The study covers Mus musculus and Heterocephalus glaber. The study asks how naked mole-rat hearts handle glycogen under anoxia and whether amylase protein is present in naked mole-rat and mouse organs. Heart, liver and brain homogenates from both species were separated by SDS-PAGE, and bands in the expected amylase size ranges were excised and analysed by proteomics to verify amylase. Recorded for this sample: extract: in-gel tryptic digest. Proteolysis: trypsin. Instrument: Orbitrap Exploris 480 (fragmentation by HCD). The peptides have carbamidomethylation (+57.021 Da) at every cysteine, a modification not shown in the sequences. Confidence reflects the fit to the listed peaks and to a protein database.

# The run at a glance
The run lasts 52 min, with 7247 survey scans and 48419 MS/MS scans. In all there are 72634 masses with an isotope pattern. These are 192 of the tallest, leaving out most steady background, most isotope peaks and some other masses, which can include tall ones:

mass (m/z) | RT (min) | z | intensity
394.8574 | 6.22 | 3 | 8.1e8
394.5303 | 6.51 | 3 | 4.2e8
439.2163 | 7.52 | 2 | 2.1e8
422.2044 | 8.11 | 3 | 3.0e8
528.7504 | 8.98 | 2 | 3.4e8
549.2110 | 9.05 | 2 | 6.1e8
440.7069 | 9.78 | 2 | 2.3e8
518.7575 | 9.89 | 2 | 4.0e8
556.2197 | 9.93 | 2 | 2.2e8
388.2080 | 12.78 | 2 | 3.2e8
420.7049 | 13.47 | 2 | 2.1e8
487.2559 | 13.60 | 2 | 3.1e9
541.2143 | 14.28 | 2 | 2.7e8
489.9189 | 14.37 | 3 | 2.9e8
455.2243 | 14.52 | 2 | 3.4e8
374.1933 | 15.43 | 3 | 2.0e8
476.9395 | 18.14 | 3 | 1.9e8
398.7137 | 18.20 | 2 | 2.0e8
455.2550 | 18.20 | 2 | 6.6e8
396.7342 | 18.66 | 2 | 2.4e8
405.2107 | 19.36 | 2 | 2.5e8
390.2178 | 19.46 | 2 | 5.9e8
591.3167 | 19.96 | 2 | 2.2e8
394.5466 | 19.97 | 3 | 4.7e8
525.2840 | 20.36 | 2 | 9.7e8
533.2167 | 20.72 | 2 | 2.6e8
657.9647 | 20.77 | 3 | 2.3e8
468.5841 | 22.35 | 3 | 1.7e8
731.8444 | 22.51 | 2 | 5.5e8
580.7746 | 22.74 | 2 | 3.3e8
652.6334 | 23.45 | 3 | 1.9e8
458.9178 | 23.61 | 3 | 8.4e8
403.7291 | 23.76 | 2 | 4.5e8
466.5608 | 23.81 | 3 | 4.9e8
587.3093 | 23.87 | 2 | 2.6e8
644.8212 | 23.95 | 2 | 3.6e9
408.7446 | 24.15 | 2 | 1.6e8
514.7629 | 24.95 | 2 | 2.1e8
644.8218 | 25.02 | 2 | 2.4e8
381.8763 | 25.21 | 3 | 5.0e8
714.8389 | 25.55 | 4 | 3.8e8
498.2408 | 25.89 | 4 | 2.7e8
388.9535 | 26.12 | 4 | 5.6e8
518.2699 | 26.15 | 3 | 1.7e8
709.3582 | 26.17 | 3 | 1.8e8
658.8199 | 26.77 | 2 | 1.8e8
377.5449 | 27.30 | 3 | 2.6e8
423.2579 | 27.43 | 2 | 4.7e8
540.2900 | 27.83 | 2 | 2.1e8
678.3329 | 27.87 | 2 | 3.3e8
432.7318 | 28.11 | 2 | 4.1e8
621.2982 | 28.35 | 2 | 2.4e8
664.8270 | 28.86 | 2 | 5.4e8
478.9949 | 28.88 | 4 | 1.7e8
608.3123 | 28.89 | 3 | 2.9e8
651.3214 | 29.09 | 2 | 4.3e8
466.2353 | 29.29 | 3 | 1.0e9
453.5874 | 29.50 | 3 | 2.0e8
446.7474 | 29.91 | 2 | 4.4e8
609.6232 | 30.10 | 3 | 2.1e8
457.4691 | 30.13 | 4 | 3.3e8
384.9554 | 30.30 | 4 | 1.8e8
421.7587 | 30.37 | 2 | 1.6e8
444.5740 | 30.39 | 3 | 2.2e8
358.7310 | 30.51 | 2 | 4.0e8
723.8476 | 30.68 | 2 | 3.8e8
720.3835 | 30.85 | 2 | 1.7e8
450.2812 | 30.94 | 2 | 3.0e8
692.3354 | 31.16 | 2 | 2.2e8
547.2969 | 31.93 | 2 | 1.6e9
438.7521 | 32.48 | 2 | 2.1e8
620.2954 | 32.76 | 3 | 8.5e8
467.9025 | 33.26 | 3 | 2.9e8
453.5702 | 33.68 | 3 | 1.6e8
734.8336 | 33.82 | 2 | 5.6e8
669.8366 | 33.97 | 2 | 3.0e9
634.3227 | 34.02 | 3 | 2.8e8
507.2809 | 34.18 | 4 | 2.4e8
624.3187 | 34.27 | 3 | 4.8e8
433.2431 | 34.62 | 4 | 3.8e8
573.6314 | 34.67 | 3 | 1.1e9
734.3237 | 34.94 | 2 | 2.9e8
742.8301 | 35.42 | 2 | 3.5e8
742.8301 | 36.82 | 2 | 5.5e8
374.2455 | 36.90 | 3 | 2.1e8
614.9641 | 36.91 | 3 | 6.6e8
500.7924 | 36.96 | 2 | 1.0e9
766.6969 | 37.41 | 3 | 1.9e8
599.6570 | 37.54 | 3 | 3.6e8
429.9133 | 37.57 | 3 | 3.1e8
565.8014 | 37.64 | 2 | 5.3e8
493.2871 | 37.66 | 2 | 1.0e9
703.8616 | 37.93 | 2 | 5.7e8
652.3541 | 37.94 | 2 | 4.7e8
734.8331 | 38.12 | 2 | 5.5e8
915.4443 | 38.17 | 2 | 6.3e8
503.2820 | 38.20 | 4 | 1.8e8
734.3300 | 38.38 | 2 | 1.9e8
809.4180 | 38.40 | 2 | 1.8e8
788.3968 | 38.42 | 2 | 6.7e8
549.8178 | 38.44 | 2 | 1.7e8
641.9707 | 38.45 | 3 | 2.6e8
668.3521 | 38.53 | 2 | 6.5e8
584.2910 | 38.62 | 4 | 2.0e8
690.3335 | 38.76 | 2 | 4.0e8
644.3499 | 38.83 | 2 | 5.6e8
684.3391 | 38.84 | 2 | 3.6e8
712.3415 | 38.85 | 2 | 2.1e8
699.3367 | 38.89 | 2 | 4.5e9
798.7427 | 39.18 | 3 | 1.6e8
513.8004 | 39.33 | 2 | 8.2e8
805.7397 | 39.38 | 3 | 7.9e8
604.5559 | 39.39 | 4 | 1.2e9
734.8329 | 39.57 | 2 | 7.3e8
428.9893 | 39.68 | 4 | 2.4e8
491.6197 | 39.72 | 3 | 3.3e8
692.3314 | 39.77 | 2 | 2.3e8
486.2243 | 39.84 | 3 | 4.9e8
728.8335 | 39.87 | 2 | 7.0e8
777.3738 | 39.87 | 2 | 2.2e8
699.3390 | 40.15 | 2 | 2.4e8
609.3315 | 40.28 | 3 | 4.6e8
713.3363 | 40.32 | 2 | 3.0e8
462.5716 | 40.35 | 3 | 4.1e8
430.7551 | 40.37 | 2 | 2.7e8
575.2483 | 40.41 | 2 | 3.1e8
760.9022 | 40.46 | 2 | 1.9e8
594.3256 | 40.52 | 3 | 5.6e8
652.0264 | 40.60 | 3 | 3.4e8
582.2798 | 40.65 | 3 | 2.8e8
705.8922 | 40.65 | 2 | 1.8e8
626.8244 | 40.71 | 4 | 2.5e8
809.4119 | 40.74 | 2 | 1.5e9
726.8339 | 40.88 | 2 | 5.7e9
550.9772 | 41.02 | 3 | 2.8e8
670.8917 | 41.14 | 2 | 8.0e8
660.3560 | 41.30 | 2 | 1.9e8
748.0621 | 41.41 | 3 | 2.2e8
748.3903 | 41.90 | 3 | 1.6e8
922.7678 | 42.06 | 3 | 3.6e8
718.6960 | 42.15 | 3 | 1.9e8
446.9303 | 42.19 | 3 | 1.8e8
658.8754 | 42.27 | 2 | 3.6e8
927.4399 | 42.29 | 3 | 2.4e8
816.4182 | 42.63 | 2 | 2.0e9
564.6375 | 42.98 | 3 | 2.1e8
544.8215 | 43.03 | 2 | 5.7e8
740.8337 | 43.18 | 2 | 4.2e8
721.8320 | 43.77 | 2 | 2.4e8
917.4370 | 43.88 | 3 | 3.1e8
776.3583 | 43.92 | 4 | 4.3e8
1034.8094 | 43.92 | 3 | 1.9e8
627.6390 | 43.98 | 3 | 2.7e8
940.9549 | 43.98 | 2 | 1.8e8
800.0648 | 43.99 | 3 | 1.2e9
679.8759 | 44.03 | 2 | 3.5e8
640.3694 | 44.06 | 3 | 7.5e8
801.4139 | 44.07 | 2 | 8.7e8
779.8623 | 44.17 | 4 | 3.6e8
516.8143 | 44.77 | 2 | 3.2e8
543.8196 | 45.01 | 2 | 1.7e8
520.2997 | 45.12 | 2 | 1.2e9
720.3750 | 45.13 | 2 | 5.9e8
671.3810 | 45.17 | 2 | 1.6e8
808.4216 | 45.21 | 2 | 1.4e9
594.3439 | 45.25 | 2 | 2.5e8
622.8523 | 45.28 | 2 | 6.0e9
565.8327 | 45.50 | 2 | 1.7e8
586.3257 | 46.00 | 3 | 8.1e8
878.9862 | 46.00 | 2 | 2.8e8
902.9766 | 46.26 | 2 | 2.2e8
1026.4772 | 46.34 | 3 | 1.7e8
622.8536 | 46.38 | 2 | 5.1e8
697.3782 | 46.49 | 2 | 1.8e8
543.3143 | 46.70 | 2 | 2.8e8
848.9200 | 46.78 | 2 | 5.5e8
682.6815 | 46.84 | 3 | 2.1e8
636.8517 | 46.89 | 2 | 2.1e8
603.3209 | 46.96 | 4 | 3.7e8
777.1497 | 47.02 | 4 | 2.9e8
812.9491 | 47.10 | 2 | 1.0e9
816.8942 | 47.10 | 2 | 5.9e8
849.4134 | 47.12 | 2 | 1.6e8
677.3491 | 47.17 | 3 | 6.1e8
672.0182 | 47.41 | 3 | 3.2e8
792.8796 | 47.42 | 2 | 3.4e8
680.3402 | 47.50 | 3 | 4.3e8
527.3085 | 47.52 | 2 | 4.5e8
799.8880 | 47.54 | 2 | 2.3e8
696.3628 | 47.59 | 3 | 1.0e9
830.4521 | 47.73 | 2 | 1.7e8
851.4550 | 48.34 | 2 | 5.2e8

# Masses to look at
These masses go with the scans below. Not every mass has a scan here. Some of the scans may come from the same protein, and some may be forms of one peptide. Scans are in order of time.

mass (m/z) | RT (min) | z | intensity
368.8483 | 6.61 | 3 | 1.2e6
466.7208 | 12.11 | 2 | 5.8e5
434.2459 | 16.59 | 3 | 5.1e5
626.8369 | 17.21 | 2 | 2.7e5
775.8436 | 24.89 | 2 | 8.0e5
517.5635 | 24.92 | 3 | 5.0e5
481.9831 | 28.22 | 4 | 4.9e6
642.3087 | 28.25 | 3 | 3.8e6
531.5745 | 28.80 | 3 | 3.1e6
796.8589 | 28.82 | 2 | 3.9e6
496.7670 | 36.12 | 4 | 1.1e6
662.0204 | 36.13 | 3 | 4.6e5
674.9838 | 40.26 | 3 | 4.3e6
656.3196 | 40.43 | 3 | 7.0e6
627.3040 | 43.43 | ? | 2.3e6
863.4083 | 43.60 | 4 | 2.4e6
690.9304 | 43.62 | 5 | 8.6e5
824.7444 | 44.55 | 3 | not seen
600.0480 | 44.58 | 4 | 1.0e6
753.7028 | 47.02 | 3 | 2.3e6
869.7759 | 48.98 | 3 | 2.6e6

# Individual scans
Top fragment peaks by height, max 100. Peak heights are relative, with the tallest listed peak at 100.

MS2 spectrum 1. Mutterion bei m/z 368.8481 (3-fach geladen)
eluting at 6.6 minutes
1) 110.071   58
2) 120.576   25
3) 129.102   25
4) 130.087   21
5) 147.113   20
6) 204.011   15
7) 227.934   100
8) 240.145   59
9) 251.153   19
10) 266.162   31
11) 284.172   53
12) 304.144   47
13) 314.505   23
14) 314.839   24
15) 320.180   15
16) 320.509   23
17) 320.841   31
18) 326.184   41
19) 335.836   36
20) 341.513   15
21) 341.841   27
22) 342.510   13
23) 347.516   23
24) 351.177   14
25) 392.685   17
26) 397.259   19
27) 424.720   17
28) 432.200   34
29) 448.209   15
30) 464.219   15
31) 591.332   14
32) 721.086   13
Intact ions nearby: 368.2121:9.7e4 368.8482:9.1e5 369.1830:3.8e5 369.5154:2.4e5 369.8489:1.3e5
Top hit: RM(+15.99)QEM(+15.99)LHK, probability 99%
From: Septin-4 (Septin4, P28661, Mus musculus)
What each peak is: 147.11 (y1+) | 284.17 (y2+) | 397.26 (y3+) | 304.14 (b2+) | 432.20 (b3+) | 129.10 (y1-H2O+) | 130.09 (y1-NH3+) | 266.16 (y2-H2O+) | 392.69 (y6-NH3++) | 240.15 (b2-CH4SO+) | 347.52 (precursor-CH4SO+++) | 110.07 (imm(H))

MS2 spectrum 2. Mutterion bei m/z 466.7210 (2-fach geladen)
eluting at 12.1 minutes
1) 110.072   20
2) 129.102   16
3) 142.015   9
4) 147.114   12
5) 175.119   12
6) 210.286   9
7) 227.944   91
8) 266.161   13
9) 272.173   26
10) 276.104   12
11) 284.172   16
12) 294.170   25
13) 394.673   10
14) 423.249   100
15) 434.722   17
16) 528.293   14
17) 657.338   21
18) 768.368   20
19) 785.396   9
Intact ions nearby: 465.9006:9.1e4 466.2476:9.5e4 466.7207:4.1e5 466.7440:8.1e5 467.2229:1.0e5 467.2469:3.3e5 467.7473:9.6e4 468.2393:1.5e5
Top hit: M(+15.99)QEMLHK, probability 99%
From: Septin-4 (Septin4, P28661, Mus musculus)
What each peak is: 147.11 (y1+) | 284.17 (y2+) | 528.29 (y4+) | 657.34 (y5+) | 785.40 (y6+) | 276.10 (b2+) | 129.10 (y1-H2O+) | 266.16 (y2-H2O+) | 768.37 (y6-NH3+) | 434.72 (precursor-CH4SO++) | 110.07 (imm(H))

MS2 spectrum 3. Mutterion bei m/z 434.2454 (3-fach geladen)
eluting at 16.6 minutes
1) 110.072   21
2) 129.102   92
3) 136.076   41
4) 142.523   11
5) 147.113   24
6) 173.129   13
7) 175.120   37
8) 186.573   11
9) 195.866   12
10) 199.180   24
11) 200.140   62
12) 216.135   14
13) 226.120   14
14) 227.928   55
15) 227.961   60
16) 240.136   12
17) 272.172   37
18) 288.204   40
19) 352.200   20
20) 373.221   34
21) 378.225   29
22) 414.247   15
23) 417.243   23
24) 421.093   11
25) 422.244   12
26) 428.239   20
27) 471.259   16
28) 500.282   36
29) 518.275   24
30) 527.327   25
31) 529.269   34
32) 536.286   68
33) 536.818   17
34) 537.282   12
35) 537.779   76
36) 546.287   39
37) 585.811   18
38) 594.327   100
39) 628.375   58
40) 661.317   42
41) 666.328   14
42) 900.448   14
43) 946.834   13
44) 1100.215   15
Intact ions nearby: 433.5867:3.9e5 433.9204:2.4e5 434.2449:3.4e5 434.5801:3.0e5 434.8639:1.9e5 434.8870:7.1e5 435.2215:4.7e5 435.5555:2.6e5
Top hit: LIREKDEELR, probability 99%
From: Septin-4 (Septin4, P28661, Mus musculus) (or a close relative)
What each peak is: 175.12 (y1+) | 288.20 (y2+) | 417.24 (y3+) | 546.29 (y4+) | 661.32 (y5+) | 537.78 (y8++) | 594.33 (y9++) | 378.23 (b6++) | 529.27 (y4-NH3+) | 900.45 (y7-H2O+) | 585.81 (y9-NH3++) | 199.18 (a2+) | 428.24 (precursor-H2O+++) | 414.25 (internal REK)

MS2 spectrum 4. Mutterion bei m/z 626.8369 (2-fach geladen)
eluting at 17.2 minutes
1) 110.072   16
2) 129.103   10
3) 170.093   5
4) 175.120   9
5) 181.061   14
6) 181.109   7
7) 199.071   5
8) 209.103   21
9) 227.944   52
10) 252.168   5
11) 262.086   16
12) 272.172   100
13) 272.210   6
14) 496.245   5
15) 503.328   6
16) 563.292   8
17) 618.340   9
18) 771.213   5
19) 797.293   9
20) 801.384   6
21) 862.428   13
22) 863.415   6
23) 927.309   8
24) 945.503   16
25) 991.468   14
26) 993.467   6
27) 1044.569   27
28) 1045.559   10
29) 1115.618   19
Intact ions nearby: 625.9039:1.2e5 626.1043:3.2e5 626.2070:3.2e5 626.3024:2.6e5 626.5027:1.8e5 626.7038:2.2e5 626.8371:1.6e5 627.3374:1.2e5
Top hit: HAVDIEEKGVR, probability 90%
From: Septin-4 (Septin4, P28661, Mus musculus)
What each peak is: 175.12 (y1+) | 945.50 (y8+) | 1044.57 (y9+) | 1115.62 (y10+) | 209.10 (b2+) | 181.11 (a2+) | 110.07 (imm(H))

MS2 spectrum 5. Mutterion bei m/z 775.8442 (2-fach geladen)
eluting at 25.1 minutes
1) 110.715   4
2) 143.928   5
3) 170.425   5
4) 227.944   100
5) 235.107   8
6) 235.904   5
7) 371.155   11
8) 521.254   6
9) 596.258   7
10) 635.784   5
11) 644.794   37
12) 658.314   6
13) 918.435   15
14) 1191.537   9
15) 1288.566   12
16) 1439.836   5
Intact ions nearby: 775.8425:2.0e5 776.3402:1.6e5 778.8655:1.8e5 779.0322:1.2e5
Top hit: DFPGSEPYHSAESK, probability 90%
From: Septin-4 (Septin4, P28661, Mus musculus)
What each peak is: 521.25 (y5+) | 658.31 (y6+) | 918.44 (y8+) | 1191.54 (y11+) | 596.26 (y11++) | 1288.57 (y12+) | 644.79 (y12++) | 635.78 (y12-H2O++) | 235.11 (a2+) | 371.16 (internal PGSE)

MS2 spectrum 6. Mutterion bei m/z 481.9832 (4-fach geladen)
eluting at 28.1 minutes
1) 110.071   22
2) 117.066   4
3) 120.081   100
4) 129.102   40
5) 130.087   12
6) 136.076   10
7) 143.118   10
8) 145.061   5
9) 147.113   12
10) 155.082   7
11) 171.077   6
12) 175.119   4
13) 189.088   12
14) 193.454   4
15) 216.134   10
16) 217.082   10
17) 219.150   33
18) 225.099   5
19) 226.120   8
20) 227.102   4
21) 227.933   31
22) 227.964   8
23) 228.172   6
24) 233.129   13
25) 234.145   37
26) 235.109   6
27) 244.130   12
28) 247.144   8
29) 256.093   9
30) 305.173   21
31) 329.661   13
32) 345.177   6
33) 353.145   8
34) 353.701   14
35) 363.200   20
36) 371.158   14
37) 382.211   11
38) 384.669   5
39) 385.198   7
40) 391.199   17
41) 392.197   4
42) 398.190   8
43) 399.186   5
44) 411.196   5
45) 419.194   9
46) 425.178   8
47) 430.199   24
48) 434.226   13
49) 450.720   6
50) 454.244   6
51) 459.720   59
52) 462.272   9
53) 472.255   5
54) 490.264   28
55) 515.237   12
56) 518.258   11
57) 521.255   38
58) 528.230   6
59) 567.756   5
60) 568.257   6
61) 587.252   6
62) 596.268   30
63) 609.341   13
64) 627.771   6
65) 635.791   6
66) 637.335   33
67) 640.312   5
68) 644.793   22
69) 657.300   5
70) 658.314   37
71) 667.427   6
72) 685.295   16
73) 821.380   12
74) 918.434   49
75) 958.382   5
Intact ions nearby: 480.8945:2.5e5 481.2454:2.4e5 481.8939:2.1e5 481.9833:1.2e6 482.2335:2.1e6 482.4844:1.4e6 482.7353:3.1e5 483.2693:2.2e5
Relative to scan 5, this peptide measures about 374.23 Da heavier. Recurring here: that scan's y5+, y6+, y8+, y11++ and y12++.
Top hit: FVKDFPGSEPYHSAESK, probability 99%
From: Septin-4 (Septin4, P28661, Mus musculus)
What each peak is: 147.11 (y1+) | 234.15 (y2+) | 434.23 (y4+) | 521.26 (y5+) | 658.31 (y6+) | 329.66 (y6++) | 821.38 (y7+) | 411.20 (y7++) | 918.43 (y8+) | 459.72 (y8++) | 567.76 (y10++) | 596.27 (y11++) | 644.79 (y12++) | 430.20 (y12+++) | 247.14 (b2+) | 490.26 (b4+) | 637.34 (b5+) | 129.10 (y1-H2O+) | 130.09 (y1-NH3+) | 216.13 (y2-H2O+) | 345.18 (y3-H2O+) | 640.31 (y6-H2O+) | 450.72 (y8-H2O++) | 515.24 (y9-H2O++) | 635.79 (y12-H2O++) | 472.26 (b4-H2O+) | 219.15 (a2+) | 462.27 (a4+) | 609.34 (a5+) | 117.07 (internal GS-CO) | 145.06 (internal GS) | 155.08 (internal PG) | 189.09 (internal SE-CO) | 217.08 (internal SE) | 225.10 (internal HS) | 227.10 (internal EP) | 228.17 (internal VK) | 244.13 (internal KD) | 371.16 (internal PGSE) | 391.20 (internal KDF) | 425.18 (internal HSAE) | 685.30 (internal PYHSAE) | 110.07 (imm(H)) | 120.08 (imm(F)) | 136.08 (imm(Y)) | 568.26 (y10++ iso1)

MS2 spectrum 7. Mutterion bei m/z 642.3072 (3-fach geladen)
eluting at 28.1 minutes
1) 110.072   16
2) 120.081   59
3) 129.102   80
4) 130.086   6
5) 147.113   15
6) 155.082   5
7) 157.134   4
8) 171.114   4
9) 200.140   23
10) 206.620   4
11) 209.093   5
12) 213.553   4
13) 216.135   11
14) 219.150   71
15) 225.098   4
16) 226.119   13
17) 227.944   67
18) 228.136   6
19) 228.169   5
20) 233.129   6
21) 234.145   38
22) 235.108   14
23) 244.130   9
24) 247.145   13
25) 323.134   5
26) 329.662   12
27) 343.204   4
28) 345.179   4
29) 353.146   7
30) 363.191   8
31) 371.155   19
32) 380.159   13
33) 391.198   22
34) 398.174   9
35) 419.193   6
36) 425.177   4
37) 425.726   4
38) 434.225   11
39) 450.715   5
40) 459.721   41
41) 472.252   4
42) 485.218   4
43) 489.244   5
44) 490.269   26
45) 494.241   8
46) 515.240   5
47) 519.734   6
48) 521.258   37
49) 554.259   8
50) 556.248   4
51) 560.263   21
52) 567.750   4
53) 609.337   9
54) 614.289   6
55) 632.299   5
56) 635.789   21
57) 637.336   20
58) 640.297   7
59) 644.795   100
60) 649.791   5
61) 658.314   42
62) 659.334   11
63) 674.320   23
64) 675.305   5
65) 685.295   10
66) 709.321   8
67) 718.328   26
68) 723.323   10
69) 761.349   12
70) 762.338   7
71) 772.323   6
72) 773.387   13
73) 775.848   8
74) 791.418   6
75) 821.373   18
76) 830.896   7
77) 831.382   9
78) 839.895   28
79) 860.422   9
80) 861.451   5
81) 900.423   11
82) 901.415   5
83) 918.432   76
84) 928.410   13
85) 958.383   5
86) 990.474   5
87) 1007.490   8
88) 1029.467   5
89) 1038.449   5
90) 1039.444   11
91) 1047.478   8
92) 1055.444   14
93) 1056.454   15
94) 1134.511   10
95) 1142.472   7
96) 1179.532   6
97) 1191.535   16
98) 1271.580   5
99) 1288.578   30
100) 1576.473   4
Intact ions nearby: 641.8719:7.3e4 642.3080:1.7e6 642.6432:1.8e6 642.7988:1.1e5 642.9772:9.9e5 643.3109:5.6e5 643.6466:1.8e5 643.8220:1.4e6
Same neutral mass as scan 6, at another charge and at about the same time. The peaks in common include scan 6's y5+, y6+, y6++, y7+, y8+, y8++, y10++ and y12++.
Top hit: FVKDFPGSEPYHSAESK, probability 99%
From: Septin-4 (Septin4, P28661, Mus musculus)
What each peak is: 147.11 (y1+) | 234.15 (y2+) | 363.19 (y3+) | 434.23 (y4+) | 521.26 (y5+) | 658.31 (y6+) | 329.66 (y6++) | 821.37 (y7+) | 918.43 (y8+) | 459.72 (y8++) | 1047.48 (y9+) | 1134.51 (y10+) | 567.75 (y10++) | 1191.54 (y11+) | 1288.58 (y12+) | 644.80 (y12++) | 718.33 (y13++) | 775.85 (y14++) | 839.90 (y15++) | 560.26 (y15+++) | 247.15 (b2+) | 490.27 (b4+) | 637.34 (b5+) | 791.42 (b7+) | 1007.49 (b9+) | 129.10 (y1-H2O+) | 130.09 (y1-NH3+) | 216.14 (y2-H2O+) | 345.18 (y3-H2O+) | 640.30 (y6-H2O+) | 900.42 (y8-H2O+) | 901.42 (y8-NH3+) | 450.72 (y8-H2O++) | 1029.47 (y9-H2O+) | 515.24 (y9-H2O++) | 635.79 (y12-H2O++) | 709.32 (y13-H2O++) | 830.90 (y15-H2O++) | 831.38 (y15-NH3++) | 472.25 (b4-H2O+) | 860.42 (b8-H2O+) | 990.47 (b9-NH3+) | 219.15 (a2+) | 609.34 (a5+) | 155.08 (internal PG) | 225.10 (internal HS) | 228.17 (internal VK) | 244.13 (internal KD) | 371.16 (internal PGSE) | 391.20 (internal KDF) | 425.18 (internal HSAE) | 485.22 (internal PYHS) | 685.30 (internal PYHSAE) | 110.07 (imm(H)) | 120.08 (imm(F))

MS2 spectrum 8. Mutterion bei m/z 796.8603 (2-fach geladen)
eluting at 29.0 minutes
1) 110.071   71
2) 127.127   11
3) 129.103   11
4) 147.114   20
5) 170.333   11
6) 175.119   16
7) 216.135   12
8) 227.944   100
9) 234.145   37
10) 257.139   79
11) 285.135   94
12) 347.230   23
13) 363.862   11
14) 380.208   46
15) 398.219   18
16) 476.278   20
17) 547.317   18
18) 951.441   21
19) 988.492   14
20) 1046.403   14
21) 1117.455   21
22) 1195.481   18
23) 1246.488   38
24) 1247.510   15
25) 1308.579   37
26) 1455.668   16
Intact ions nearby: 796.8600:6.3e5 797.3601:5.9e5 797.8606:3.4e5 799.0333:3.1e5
Top hit: HFLEDSSDDAELSK, probability 99%
From: Septin-4 (Septin4, P28661, Mus musculus)
What each peak is: 147.11 (y1+) | 234.15 (y2+) | 347.23 (y3+) | 476.28 (y4+) | 547.32 (y5+) | 951.44 (y9+) | 1195.48 (y11+) | 1308.58 (y12+) | 1455.67 (y13+) | 285.14 (b2+) | 398.22 (b3+) | 1046.40 (b9+) | 1117.46 (b10+) | 1246.49 (b11+) | 129.10 (y1-H2O+) | 216.14 (y2-H2O+) | 380.21 (b3-H2O+) | 257.14 (a2+) | 110.07 (imm(H))

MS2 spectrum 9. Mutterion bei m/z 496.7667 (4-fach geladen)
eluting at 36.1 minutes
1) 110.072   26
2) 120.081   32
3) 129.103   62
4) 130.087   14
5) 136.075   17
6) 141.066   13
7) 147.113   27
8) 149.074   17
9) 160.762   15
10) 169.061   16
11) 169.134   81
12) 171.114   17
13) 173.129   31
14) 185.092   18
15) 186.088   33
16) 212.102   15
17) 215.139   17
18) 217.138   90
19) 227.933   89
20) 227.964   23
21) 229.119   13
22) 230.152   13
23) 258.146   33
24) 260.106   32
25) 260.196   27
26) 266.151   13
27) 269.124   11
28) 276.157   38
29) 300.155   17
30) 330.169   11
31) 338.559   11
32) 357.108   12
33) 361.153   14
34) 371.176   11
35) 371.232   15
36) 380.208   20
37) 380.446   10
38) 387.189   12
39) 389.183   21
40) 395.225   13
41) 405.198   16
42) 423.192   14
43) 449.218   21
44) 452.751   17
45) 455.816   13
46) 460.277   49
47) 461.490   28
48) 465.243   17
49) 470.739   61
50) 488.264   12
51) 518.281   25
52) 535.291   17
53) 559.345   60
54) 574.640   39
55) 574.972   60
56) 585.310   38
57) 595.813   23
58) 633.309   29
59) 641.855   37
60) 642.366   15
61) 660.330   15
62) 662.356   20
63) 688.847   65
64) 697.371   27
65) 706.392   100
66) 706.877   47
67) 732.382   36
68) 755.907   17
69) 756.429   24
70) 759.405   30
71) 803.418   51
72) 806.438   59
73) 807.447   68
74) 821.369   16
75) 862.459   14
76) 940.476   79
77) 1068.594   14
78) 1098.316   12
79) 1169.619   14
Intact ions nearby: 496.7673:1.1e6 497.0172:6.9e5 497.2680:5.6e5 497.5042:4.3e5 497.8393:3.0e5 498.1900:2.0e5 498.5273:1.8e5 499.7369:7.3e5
Top hit: IMQTVEITKHAVDIEEK, probability 99%
From: Septin-4 (Septin4, P28661, Mus musculus)
What each peak is: 147.11 (y1+) | 276.16 (y2+) | 405.20 (y3+) | 518.28 (y4+) | 633.31 (y5+) | 732.38 (y6+) | 803.42 (y7+) | 940.48 (y8+) | 470.74 (y8++) | 1169.62 (y10+) | 585.31 (y10++) | 641.86 (y11++) | 755.91 (y13++) | 806.44 (y14++) | 129.10 (y1-H2O+) | 130.09 (y1-NH3+) | 258.15 (y2-H2O+) | 387.19 (y3-H2O+) | 697.37 (y12-H2O++) | 217.14 (a2+) | 330.17 (internal TVE) | 361.15 (internal MQT) | 110.07 (imm(H))

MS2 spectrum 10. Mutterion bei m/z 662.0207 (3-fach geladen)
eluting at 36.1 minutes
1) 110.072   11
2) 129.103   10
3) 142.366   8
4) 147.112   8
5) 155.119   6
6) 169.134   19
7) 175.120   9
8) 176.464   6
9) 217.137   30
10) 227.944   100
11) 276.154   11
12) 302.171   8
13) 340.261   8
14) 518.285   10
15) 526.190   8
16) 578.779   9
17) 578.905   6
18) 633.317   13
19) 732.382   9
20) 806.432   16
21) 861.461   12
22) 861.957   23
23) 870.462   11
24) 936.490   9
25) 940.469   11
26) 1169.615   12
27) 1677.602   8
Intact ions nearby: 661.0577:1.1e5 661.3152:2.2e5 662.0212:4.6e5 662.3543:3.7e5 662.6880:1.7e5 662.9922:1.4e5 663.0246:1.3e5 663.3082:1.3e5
Same neutral mass as scan 9, in a different charge state and at about the same time. Shared peaks include that scan's y1+, y2+, y4+, y5+, y6+, y8+, y10+ and y14++.
Top hit: IMQTVEITKHAVDIEEK, probability 99%
From: Septin-4 (Septin4, P28661, Mus musculus)
What each peak is: 147.11 (y1+) | 276.15 (y2+) | 518.29 (y4+) | 633.32 (y5+) | 732.38 (y6+) | 940.47 (y8+) | 1169.62 (y10+) | 806.43 (y14++) | 870.46 (y15++) | 129.10 (y1-H2O+) | 861.46 (y15-H2O++) | 861.96 (y15-NH3++) | 217.14 (a2+) | 110.07 (imm(H))

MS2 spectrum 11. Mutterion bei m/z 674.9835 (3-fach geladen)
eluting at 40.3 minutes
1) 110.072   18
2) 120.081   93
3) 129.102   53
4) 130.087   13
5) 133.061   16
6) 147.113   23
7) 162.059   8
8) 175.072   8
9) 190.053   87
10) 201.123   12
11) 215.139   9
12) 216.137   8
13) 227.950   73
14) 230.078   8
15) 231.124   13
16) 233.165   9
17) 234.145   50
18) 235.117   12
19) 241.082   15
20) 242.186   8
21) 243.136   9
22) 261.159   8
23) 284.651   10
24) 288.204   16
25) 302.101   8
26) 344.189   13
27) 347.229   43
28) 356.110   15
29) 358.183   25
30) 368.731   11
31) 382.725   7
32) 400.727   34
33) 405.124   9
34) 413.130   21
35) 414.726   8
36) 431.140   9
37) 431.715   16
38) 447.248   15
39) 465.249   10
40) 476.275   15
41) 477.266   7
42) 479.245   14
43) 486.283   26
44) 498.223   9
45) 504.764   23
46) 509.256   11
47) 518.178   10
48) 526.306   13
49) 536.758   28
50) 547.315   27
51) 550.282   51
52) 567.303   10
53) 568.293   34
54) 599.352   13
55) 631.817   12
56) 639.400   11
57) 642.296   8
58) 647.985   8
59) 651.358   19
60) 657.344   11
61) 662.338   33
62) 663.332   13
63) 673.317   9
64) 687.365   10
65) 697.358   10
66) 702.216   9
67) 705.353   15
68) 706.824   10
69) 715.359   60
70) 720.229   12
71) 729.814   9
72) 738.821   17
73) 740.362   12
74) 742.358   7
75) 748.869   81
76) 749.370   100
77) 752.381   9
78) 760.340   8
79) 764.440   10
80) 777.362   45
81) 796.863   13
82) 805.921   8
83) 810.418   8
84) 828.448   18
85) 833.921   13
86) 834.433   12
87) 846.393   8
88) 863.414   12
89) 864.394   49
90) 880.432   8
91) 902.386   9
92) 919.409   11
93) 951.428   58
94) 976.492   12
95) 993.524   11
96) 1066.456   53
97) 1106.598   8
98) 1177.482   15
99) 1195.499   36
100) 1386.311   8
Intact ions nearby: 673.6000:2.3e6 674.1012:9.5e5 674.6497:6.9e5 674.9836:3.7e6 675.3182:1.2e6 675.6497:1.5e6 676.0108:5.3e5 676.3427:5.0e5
Compared with scan 8, this peptide measures about 430.22 Da heavier. Recurring here: that scan's y1+, y2+, y3+, y4+, y5+, y9+ and y11+. Shifted by that mass: scan 8's b2+ to 715.36 (b5+ here), b3+ to 828.45 (b6+ here).
Top hit: (+42.01)-M(+15.99)IKHFLEDSSDDAELSK, probability 99%
From: a variant or close relative of Septin-4 (Septin4, P28661, Mus musculus)
What each peak is: 147.11 (y1+) | 234.15 (y2+) | 347.23 (y3+) | 476.28 (y4+) | 547.32 (y5+) | 662.34 (y6+) | 777.36 (y7+) | 864.39 (y8+) | 951.43 (y9+) | 1066.46 (y10+) | 1195.50 (y11+) | 796.86 (y14++) | 190.05 (b1+) | 568.29 (b4+) | 284.65 (b4++) | 715.36 (b5+) | 358.18 (b5++) | 828.45 (b6+) | 414.73 (b6++) | 479.25 (b7++) | 536.76 (b8++) | 738.82 (b12++) | 129.10 (y1-H2O+) | 130.09 (y1-NH3+) | 216.14 (y2-H2O+) | 760.34 (y7-NH3+) | 846.39 (y8-H2O+) | 1177.48 (y11-H2O+) | 550.28 (b4-H2O+) | 651.36 (b5-CH4SO+) | 697.36 (b5-H2O+) | 729.81 (b12-H2O++) | 162.06 (a1+) | 687.37 (a5+) | 175.07 (internal SS) | 201.12 (internal LS) | 215.14 (internal LE-CO) | 233.17 (internal FL-CO) | 242.19 (internal IK) | 243.14 (internal LE) | 261.16 (internal FL) | 302.10 (internal DDA) | 405.12 (internal DSSD) | 431.14 (internal DDAE) | 110.07 (imm(H)) | 120.08 (imm(F))

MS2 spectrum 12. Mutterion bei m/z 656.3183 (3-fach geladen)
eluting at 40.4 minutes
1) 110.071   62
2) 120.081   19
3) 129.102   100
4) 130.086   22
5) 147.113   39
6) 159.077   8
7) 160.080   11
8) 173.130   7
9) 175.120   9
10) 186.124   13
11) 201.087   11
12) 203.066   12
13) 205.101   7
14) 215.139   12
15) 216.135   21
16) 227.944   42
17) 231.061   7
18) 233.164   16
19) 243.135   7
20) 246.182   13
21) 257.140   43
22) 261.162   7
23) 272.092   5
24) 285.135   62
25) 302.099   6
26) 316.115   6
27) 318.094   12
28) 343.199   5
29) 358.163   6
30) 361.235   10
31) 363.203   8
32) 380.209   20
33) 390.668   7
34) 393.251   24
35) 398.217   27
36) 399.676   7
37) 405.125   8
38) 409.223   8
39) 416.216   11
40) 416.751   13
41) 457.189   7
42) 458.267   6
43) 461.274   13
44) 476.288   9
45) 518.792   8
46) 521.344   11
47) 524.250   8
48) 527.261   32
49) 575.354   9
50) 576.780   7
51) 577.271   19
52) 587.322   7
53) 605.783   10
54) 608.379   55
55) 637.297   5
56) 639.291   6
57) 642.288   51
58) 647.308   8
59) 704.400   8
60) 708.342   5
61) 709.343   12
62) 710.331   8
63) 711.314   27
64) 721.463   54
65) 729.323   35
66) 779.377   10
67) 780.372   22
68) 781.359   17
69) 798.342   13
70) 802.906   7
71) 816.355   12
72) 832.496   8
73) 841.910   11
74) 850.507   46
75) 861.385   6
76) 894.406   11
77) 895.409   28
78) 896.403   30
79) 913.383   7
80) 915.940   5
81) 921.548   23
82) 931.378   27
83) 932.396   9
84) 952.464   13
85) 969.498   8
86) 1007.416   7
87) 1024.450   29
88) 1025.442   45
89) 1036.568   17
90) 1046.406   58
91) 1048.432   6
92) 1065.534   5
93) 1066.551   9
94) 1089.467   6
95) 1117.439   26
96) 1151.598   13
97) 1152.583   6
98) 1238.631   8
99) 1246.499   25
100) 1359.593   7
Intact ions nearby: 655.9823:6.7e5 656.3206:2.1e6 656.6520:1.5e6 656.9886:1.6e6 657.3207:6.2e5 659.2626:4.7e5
Compared with scan 8, this peptide measures about 374.23 Da heavier. The peaks in common include scan 8's b2+, b3+, b9+, b10+, b11+ and y1+. Shifted by that mass: scan 8's y2+ to 608.38 (y5+ here), y3+ to 721.46 (y6+ here), y4+ to 850.51 (y7+ here), y5+ to 921.55 (y8+ here).
Top hit: HFLEDSSDDAELSKFVK, probability 99%
From: Septin-4 (Septin4, P28661, Mus musculus)
What each peak is: 147.11 (y1+) | 246.18 (y2+) | 393.25 (y3+) | 521.34 (y4+) | 608.38 (y5+) | 721.46 (y6+) | 361.24 (y6++) | 850.51 (y7+) | 921.55 (y8+) | 461.27 (y8++) | 1036.57 (y9+) | 518.79 (y9++) | 1151.60 (y10+) | 1238.63 (y11+) | 841.91 (y15++) | 285.14 (b2+) | 398.22 (b3+) | 527.26 (b4+) | 642.29 (b5+) | 729.32 (b6+) | 816.36 (b7+) | 931.38 (b8+) | 1046.41 (b9+) | 1117.44 (b10+) | 1246.50 (b11+) | 861.39 (b15++) | 129.10 (y1-H2O+) | 130.09 (y1-NH3+) | 832.50 (y7-H2O+) | 416.75 (y7-H2O++) | 380.21 (b3-H2O+) | 711.31 (b6-H2O+) | 798.34 (b7-H2O+) | 399.68 (b7-H2O++) | 457.19 (b8-H2O++) | 257.14 (a2+) | 201.09 (internal AE) | 203.07 (internal DS) | 215.14 (internal LE-CO) | 216.14 (internal SK) | 231.06 (internal DD) | 233.16 (internal FL-CO) | 243.14 (internal LE) | 261.16 (internal FL) | 302.10 (internal DDA) | 316.12 (internal DAE) | 318.09 (internal SDD) | 358.16 (internal LED) | 363.20 (internal SKF) | 405.13 (internal DSSD) | 476.29 (internal LSKF) | 110.07 (imm(H)) | 120.08 (imm(F))

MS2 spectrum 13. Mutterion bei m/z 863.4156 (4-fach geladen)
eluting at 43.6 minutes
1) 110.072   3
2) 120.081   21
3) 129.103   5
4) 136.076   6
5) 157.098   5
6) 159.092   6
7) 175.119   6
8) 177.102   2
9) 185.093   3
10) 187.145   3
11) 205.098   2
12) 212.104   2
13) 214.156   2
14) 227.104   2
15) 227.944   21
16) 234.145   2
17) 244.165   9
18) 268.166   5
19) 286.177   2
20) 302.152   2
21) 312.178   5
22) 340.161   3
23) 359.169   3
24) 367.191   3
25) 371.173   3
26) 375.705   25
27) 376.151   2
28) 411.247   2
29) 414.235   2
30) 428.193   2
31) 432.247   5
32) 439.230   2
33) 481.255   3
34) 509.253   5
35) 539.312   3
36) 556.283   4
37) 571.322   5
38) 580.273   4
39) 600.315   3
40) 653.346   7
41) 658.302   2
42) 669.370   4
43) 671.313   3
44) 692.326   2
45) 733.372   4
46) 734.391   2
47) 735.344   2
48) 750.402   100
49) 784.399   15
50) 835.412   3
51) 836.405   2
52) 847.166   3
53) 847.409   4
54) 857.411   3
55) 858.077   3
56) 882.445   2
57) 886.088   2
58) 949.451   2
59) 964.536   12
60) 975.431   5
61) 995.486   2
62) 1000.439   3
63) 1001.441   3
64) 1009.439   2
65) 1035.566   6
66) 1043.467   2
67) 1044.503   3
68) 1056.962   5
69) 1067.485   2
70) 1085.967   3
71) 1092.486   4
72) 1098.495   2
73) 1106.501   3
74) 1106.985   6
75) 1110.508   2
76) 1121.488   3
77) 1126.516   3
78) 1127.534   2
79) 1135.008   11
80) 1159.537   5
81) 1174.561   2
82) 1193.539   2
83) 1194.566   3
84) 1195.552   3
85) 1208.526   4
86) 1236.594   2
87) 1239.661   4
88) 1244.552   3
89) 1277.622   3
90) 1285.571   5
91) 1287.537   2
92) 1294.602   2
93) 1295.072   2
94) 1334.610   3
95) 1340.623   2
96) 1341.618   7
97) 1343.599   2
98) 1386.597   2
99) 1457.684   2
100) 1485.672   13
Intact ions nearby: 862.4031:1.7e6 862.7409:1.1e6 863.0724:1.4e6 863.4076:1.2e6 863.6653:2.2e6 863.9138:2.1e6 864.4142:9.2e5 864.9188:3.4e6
Top hit: SPWGKLDPYDSSEDDKEYVGFATLPNQVHR, probability 99%
From: Septin-4 (Septin4, P28661, Mus musculus)
What each peak is: 175.12 (y1+) | 312.18 (y2+) | 411.25 (y3+) | 539.31 (y4+) | 653.35 (y5+) | 750.40 (y6+) | 375.71 (y6++) | 432.25 (y7++) | 964.54 (y8+) | 1035.57 (y9+) | 1239.66 (y11+) | 1285.57 (y22++) | 857.41 (y22+++) | 185.09 (b2+) | 371.17 (b3+) | 428.19 (b4+) | 556.28 (b5+) | 669.37 (b6+) | 784.40 (b7+) | 1044.50 (b9+) | 1159.54 (b10+) | 580.27 (b10++) | 975.43 (b17++) | 1056.96 (b18++) | 1106.50 (b19++) | 1135.01 (b20++) | 1208.53 (b21++) | 1294.60 (b23++) | 733.37 (y6-NH3+) | 367.19 (y6-NH3++) | 1195.55 (y21-NH3++) | 658.30 (b12-H2O++) | 157.10 (a2+) | 177.10 (internal GF-CO) | 205.10 (internal GF) | 212.10 (internal PN) | 268.17 (internal ATL-H2O) | 286.18 (internal ATL) | 340.16 (internal PNQ) | 376.15 (internal DPY) | 414.24 (internal GKLD) | 439.23 (internal PNQV) | 110.07 (imm(H)) | 120.08 (imm(F)) | 136.08 (imm(Y)) | 159.09 (imm(W))

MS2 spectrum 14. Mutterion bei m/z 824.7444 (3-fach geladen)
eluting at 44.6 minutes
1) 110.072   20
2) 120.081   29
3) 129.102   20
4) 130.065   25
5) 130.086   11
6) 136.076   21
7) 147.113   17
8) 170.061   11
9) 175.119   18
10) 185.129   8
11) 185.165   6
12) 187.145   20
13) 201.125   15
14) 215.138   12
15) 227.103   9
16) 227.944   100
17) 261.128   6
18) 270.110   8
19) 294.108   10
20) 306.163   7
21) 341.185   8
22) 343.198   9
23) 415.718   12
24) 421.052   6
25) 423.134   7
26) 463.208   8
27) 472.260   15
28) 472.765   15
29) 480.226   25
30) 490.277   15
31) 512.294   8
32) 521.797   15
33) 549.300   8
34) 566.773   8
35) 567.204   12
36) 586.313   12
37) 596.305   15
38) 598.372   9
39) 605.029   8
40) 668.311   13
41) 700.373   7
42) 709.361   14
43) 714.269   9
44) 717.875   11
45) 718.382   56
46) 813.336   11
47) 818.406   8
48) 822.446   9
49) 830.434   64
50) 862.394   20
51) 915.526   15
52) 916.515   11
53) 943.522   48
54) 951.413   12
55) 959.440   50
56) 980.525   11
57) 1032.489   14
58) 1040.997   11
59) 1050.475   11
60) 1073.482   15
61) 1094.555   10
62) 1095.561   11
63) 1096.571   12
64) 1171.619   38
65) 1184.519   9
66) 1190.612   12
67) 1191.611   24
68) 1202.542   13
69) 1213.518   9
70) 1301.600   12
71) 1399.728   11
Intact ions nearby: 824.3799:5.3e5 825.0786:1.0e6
Top hit: GRLYPWGIVEVENPGHCDFVK, probability 99%
From: Septin-4 (Septin4, P28661, Mus musculus)
What each peak is: 147.11 (y1+) | 668.31 (y5+) | 862.39 (y7+) | 959.44 (y8+) | 480.23 (y8++) | 1073.48 (y9+) | 1202.54 (y10+) | 1301.60 (y11+) | 490.28 (b4+) | 830.43 (b7+) | 415.72 (b7++) | 943.52 (b8+) | 472.26 (b8++) | 521.80 (b9++) | 1171.62 (b10+) | 586.31 (b10++) | 1399.73 (b12+) | 700.37 (b12++) | 129.10 (y1-H2O+) | 130.09 (y1-NH3+) | 1184.52 (y10-H2O+) | 915.53 (a8+) | 423.13 (internal CDF) | 714.27 (internal PGHCDF) | 110.07 (imm(H)) | 120.08 (imm(F)) | 136.08 (imm(Y)) | 472.77 (b8++ iso1)

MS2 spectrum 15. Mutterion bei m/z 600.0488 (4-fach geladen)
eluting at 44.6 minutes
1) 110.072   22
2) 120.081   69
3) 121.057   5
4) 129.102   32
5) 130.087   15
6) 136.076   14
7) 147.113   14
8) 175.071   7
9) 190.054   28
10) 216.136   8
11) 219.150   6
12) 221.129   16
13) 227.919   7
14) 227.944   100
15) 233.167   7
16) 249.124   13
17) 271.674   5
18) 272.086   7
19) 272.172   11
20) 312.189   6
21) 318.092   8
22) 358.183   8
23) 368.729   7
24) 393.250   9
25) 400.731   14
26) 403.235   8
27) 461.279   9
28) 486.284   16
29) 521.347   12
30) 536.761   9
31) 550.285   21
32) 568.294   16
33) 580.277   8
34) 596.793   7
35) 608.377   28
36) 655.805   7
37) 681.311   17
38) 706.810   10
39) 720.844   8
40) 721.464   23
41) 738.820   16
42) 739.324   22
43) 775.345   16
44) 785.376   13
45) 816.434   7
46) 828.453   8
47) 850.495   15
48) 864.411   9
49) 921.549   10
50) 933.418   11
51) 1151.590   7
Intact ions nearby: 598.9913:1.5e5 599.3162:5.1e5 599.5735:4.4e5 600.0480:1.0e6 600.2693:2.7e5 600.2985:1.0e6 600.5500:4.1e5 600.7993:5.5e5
Relative to scan 11, the neutral mass is about 374.24 Da heavier. The peaks in common include that scan's b1+, b4+, b5++, b6+, b8++, b12++ and y1+. Moved by the same mass: that scan's y2+ to 608.38 (y5+ here), y3+ to 721.46 (y6+ here), y4+ to 850.50 (y7+ here), y5+ to 921.55 (y8+ here), y7+ to 1151.59 (y10+ here).
Top hit: (+42.01)-M(+15.99)IKHFLEDSSDDAELSKFVK, probability 99%
From: a variant or close relative of Septin-4 (Septin4, P28661, Mus musculus)
What each peak is: 147.11 (y1+) | 393.25 (y3+) | 521.35 (y4+) | 608.38 (y5+) | 721.46 (y6+) | 850.50 (y7+) | 921.55 (y8+) | 461.28 (y8++) | 1151.59 (y10+) | 720.84 (y13++) | 785.38 (y14++) | 190.05 (b1+) | 568.29 (b4+) | 358.18 (b5++) | 828.45 (b6+) | 536.76 (b8++) | 580.28 (b9++) | 681.31 (b11++) | 738.82 (b12++) | 129.10 (y1-H2O+) | 130.09 (y1-NH3+) | 550.29 (b4-H2O+) | 403.24 (a3+) | 175.07 (internal SS) | 216.14 (internal SK) | 318.09 (internal SDD) | 110.07 (imm(H)) | 120.08 (imm(F)) | 739.32 (b12++ iso1)

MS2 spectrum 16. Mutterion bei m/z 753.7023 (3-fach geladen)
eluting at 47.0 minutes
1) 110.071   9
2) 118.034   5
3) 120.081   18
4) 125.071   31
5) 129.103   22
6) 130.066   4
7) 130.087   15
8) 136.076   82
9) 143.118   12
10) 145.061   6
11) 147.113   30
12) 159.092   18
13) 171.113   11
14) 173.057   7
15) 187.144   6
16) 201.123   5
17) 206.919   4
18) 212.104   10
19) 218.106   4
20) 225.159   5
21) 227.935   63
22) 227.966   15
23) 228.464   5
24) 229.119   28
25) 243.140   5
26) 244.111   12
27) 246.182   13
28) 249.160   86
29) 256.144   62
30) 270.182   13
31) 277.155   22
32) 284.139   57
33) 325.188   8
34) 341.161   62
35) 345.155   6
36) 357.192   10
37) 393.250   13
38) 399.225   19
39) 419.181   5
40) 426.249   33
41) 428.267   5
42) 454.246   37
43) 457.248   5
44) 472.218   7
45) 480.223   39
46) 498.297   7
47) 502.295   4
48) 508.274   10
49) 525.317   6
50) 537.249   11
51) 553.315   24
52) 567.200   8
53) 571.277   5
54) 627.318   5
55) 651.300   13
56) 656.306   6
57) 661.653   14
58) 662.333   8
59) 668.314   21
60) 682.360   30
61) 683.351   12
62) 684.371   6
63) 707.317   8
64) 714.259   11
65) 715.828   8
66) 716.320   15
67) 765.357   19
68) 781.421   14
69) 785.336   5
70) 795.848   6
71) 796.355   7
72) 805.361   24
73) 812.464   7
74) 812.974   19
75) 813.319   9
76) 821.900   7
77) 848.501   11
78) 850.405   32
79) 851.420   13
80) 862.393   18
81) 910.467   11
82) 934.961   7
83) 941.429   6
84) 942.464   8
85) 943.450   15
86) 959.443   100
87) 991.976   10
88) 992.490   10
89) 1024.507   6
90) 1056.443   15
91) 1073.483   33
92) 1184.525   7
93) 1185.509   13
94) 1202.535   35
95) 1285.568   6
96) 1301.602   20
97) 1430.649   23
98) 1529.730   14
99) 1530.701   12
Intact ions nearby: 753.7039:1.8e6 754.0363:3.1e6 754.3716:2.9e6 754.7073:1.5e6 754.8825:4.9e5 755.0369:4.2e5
Against scan 14, this peptide measures about 213.13 Da lighter. Recurring here: scan 14's y1+, y5+, y7+, y8+, y8++, y9+, y10+ and y11+. Shifted by that mass: scan 14's b4+ to 277.16 (b2+ here).
Top hit: LYPWGIVEVENPGHCDFVK, probability 99%
From: Septin-4 (Septin4, P28661, Mus musculus)
What each peak is: 147.11 (y1+) | 246.18 (y2+) | 393.25 (y3+) | 508.27 (y4+) | 668.31 (y5+) | 805.36 (y6+) | 862.39 (y7+) | 959.44 (y8+) | 480.22 (y8++) | 1073.48 (y9+) | 537.25 (y9++) | 1202.54 (y10+) | 1301.60 (y11+) | 651.30 (y11++) | 1430.65 (y12+) | 715.83 (y12++) | 1529.73 (y13+) | 765.36 (y13++) | 821.90 (y14++) | 850.41 (y15++) | 943.45 (y16++) | 991.98 (y17++) | 661.65 (y17+++) | 277.16 (b2+) | 129.10 (y1-H2O+) | 130.09 (y1-NH3+) | 941.43 (y8-H2O+) | 1056.44 (y9-NH3+) | 1184.53 (y10-H2O+) | 1185.51 (y10-NH3+) | 707.32 (y12-NH3++) | 249.16 (a2+) | 143.12 (internal GI-CO) | 171.11 (internal GI) | 201.12 (internal VE-CO) | 212.10 (internal NP) | 229.12 (internal VE) | 244.11 (internal WG) | 256.14 (internal PW-CO) | 270.18 (internal GIV) | 284.14 (internal PW) | 341.16 (internal PWG) | 357.19 (internal WGI) | 399.23 (internal GIVE) | 454.25 (internal PWGI) | 553.32 (internal PWGIV) | 567.20 (internal PGHCD) | 682.36 (internal PWGIVE) | 110.07 (imm(H)) | 120.08 (imm(F)) | 136.08 (imm(Y)) | 159.09 (imm(W))

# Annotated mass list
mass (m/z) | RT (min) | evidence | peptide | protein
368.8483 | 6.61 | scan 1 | RM(+15.99)QEM(+15.99)LHK | Septin4
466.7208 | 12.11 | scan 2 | M(+15.99)QEMLHK | Septin4
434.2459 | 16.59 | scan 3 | LIREKDEELR | Septin4 (or a close relative)
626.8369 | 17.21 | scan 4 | HAVDIEEKGVR | Septin4
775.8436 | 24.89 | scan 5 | DFPGSEPYHSAESK | Septin4
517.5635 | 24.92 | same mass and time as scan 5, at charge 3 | DFPGSEPYHSAESK | Septin4
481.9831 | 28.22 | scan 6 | FVKDFPGSEPYHSAESK | Septin4
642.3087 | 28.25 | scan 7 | FVKDFPGSEPYHSAESK | Septin4
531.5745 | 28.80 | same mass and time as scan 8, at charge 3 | HFLEDSSDDAELSK | Septin4
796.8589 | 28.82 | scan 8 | HFLEDSSDDAELSK | Septin4
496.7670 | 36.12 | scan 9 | IMQTVEITKHAVDIEEK | Septin4
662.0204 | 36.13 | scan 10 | IMQTVEITKHAVDIEEK | Septin4
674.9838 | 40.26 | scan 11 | (+42.01)-M(+15.99)IKHFLEDSSDDAELSK | a variant or close relative of Septin4
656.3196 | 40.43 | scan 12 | HFLEDSSDDAELSKFVK | Septin4
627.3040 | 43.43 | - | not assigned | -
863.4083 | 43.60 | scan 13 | SPWGKLDPYDSSEDDKEYVGFATLPNQVHR | Septin4
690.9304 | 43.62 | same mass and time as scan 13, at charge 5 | SPWGKLDPYDSSEDDKEYVGFATLPNQVHR | Septin4
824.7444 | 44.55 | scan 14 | GRLYPWGIVEVENPGHCDFVK | Septin4
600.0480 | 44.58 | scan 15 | (+42.01)-M(+15.99)IKHFLEDSSDDAELSKFVK | a variant or close relative of Septin4
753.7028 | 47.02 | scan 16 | LYPWGIVEVENPGHCDFVK | Septin4
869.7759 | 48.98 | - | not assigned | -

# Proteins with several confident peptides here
- Scans 1, 2, 3, 4, 5, 6, 7, 8, 9, 10, 11, 12, 13, 14, 15 and 16: 14 peptides of Septin-4 (Septin4, P28661, Mus musculus) or of its close relatives.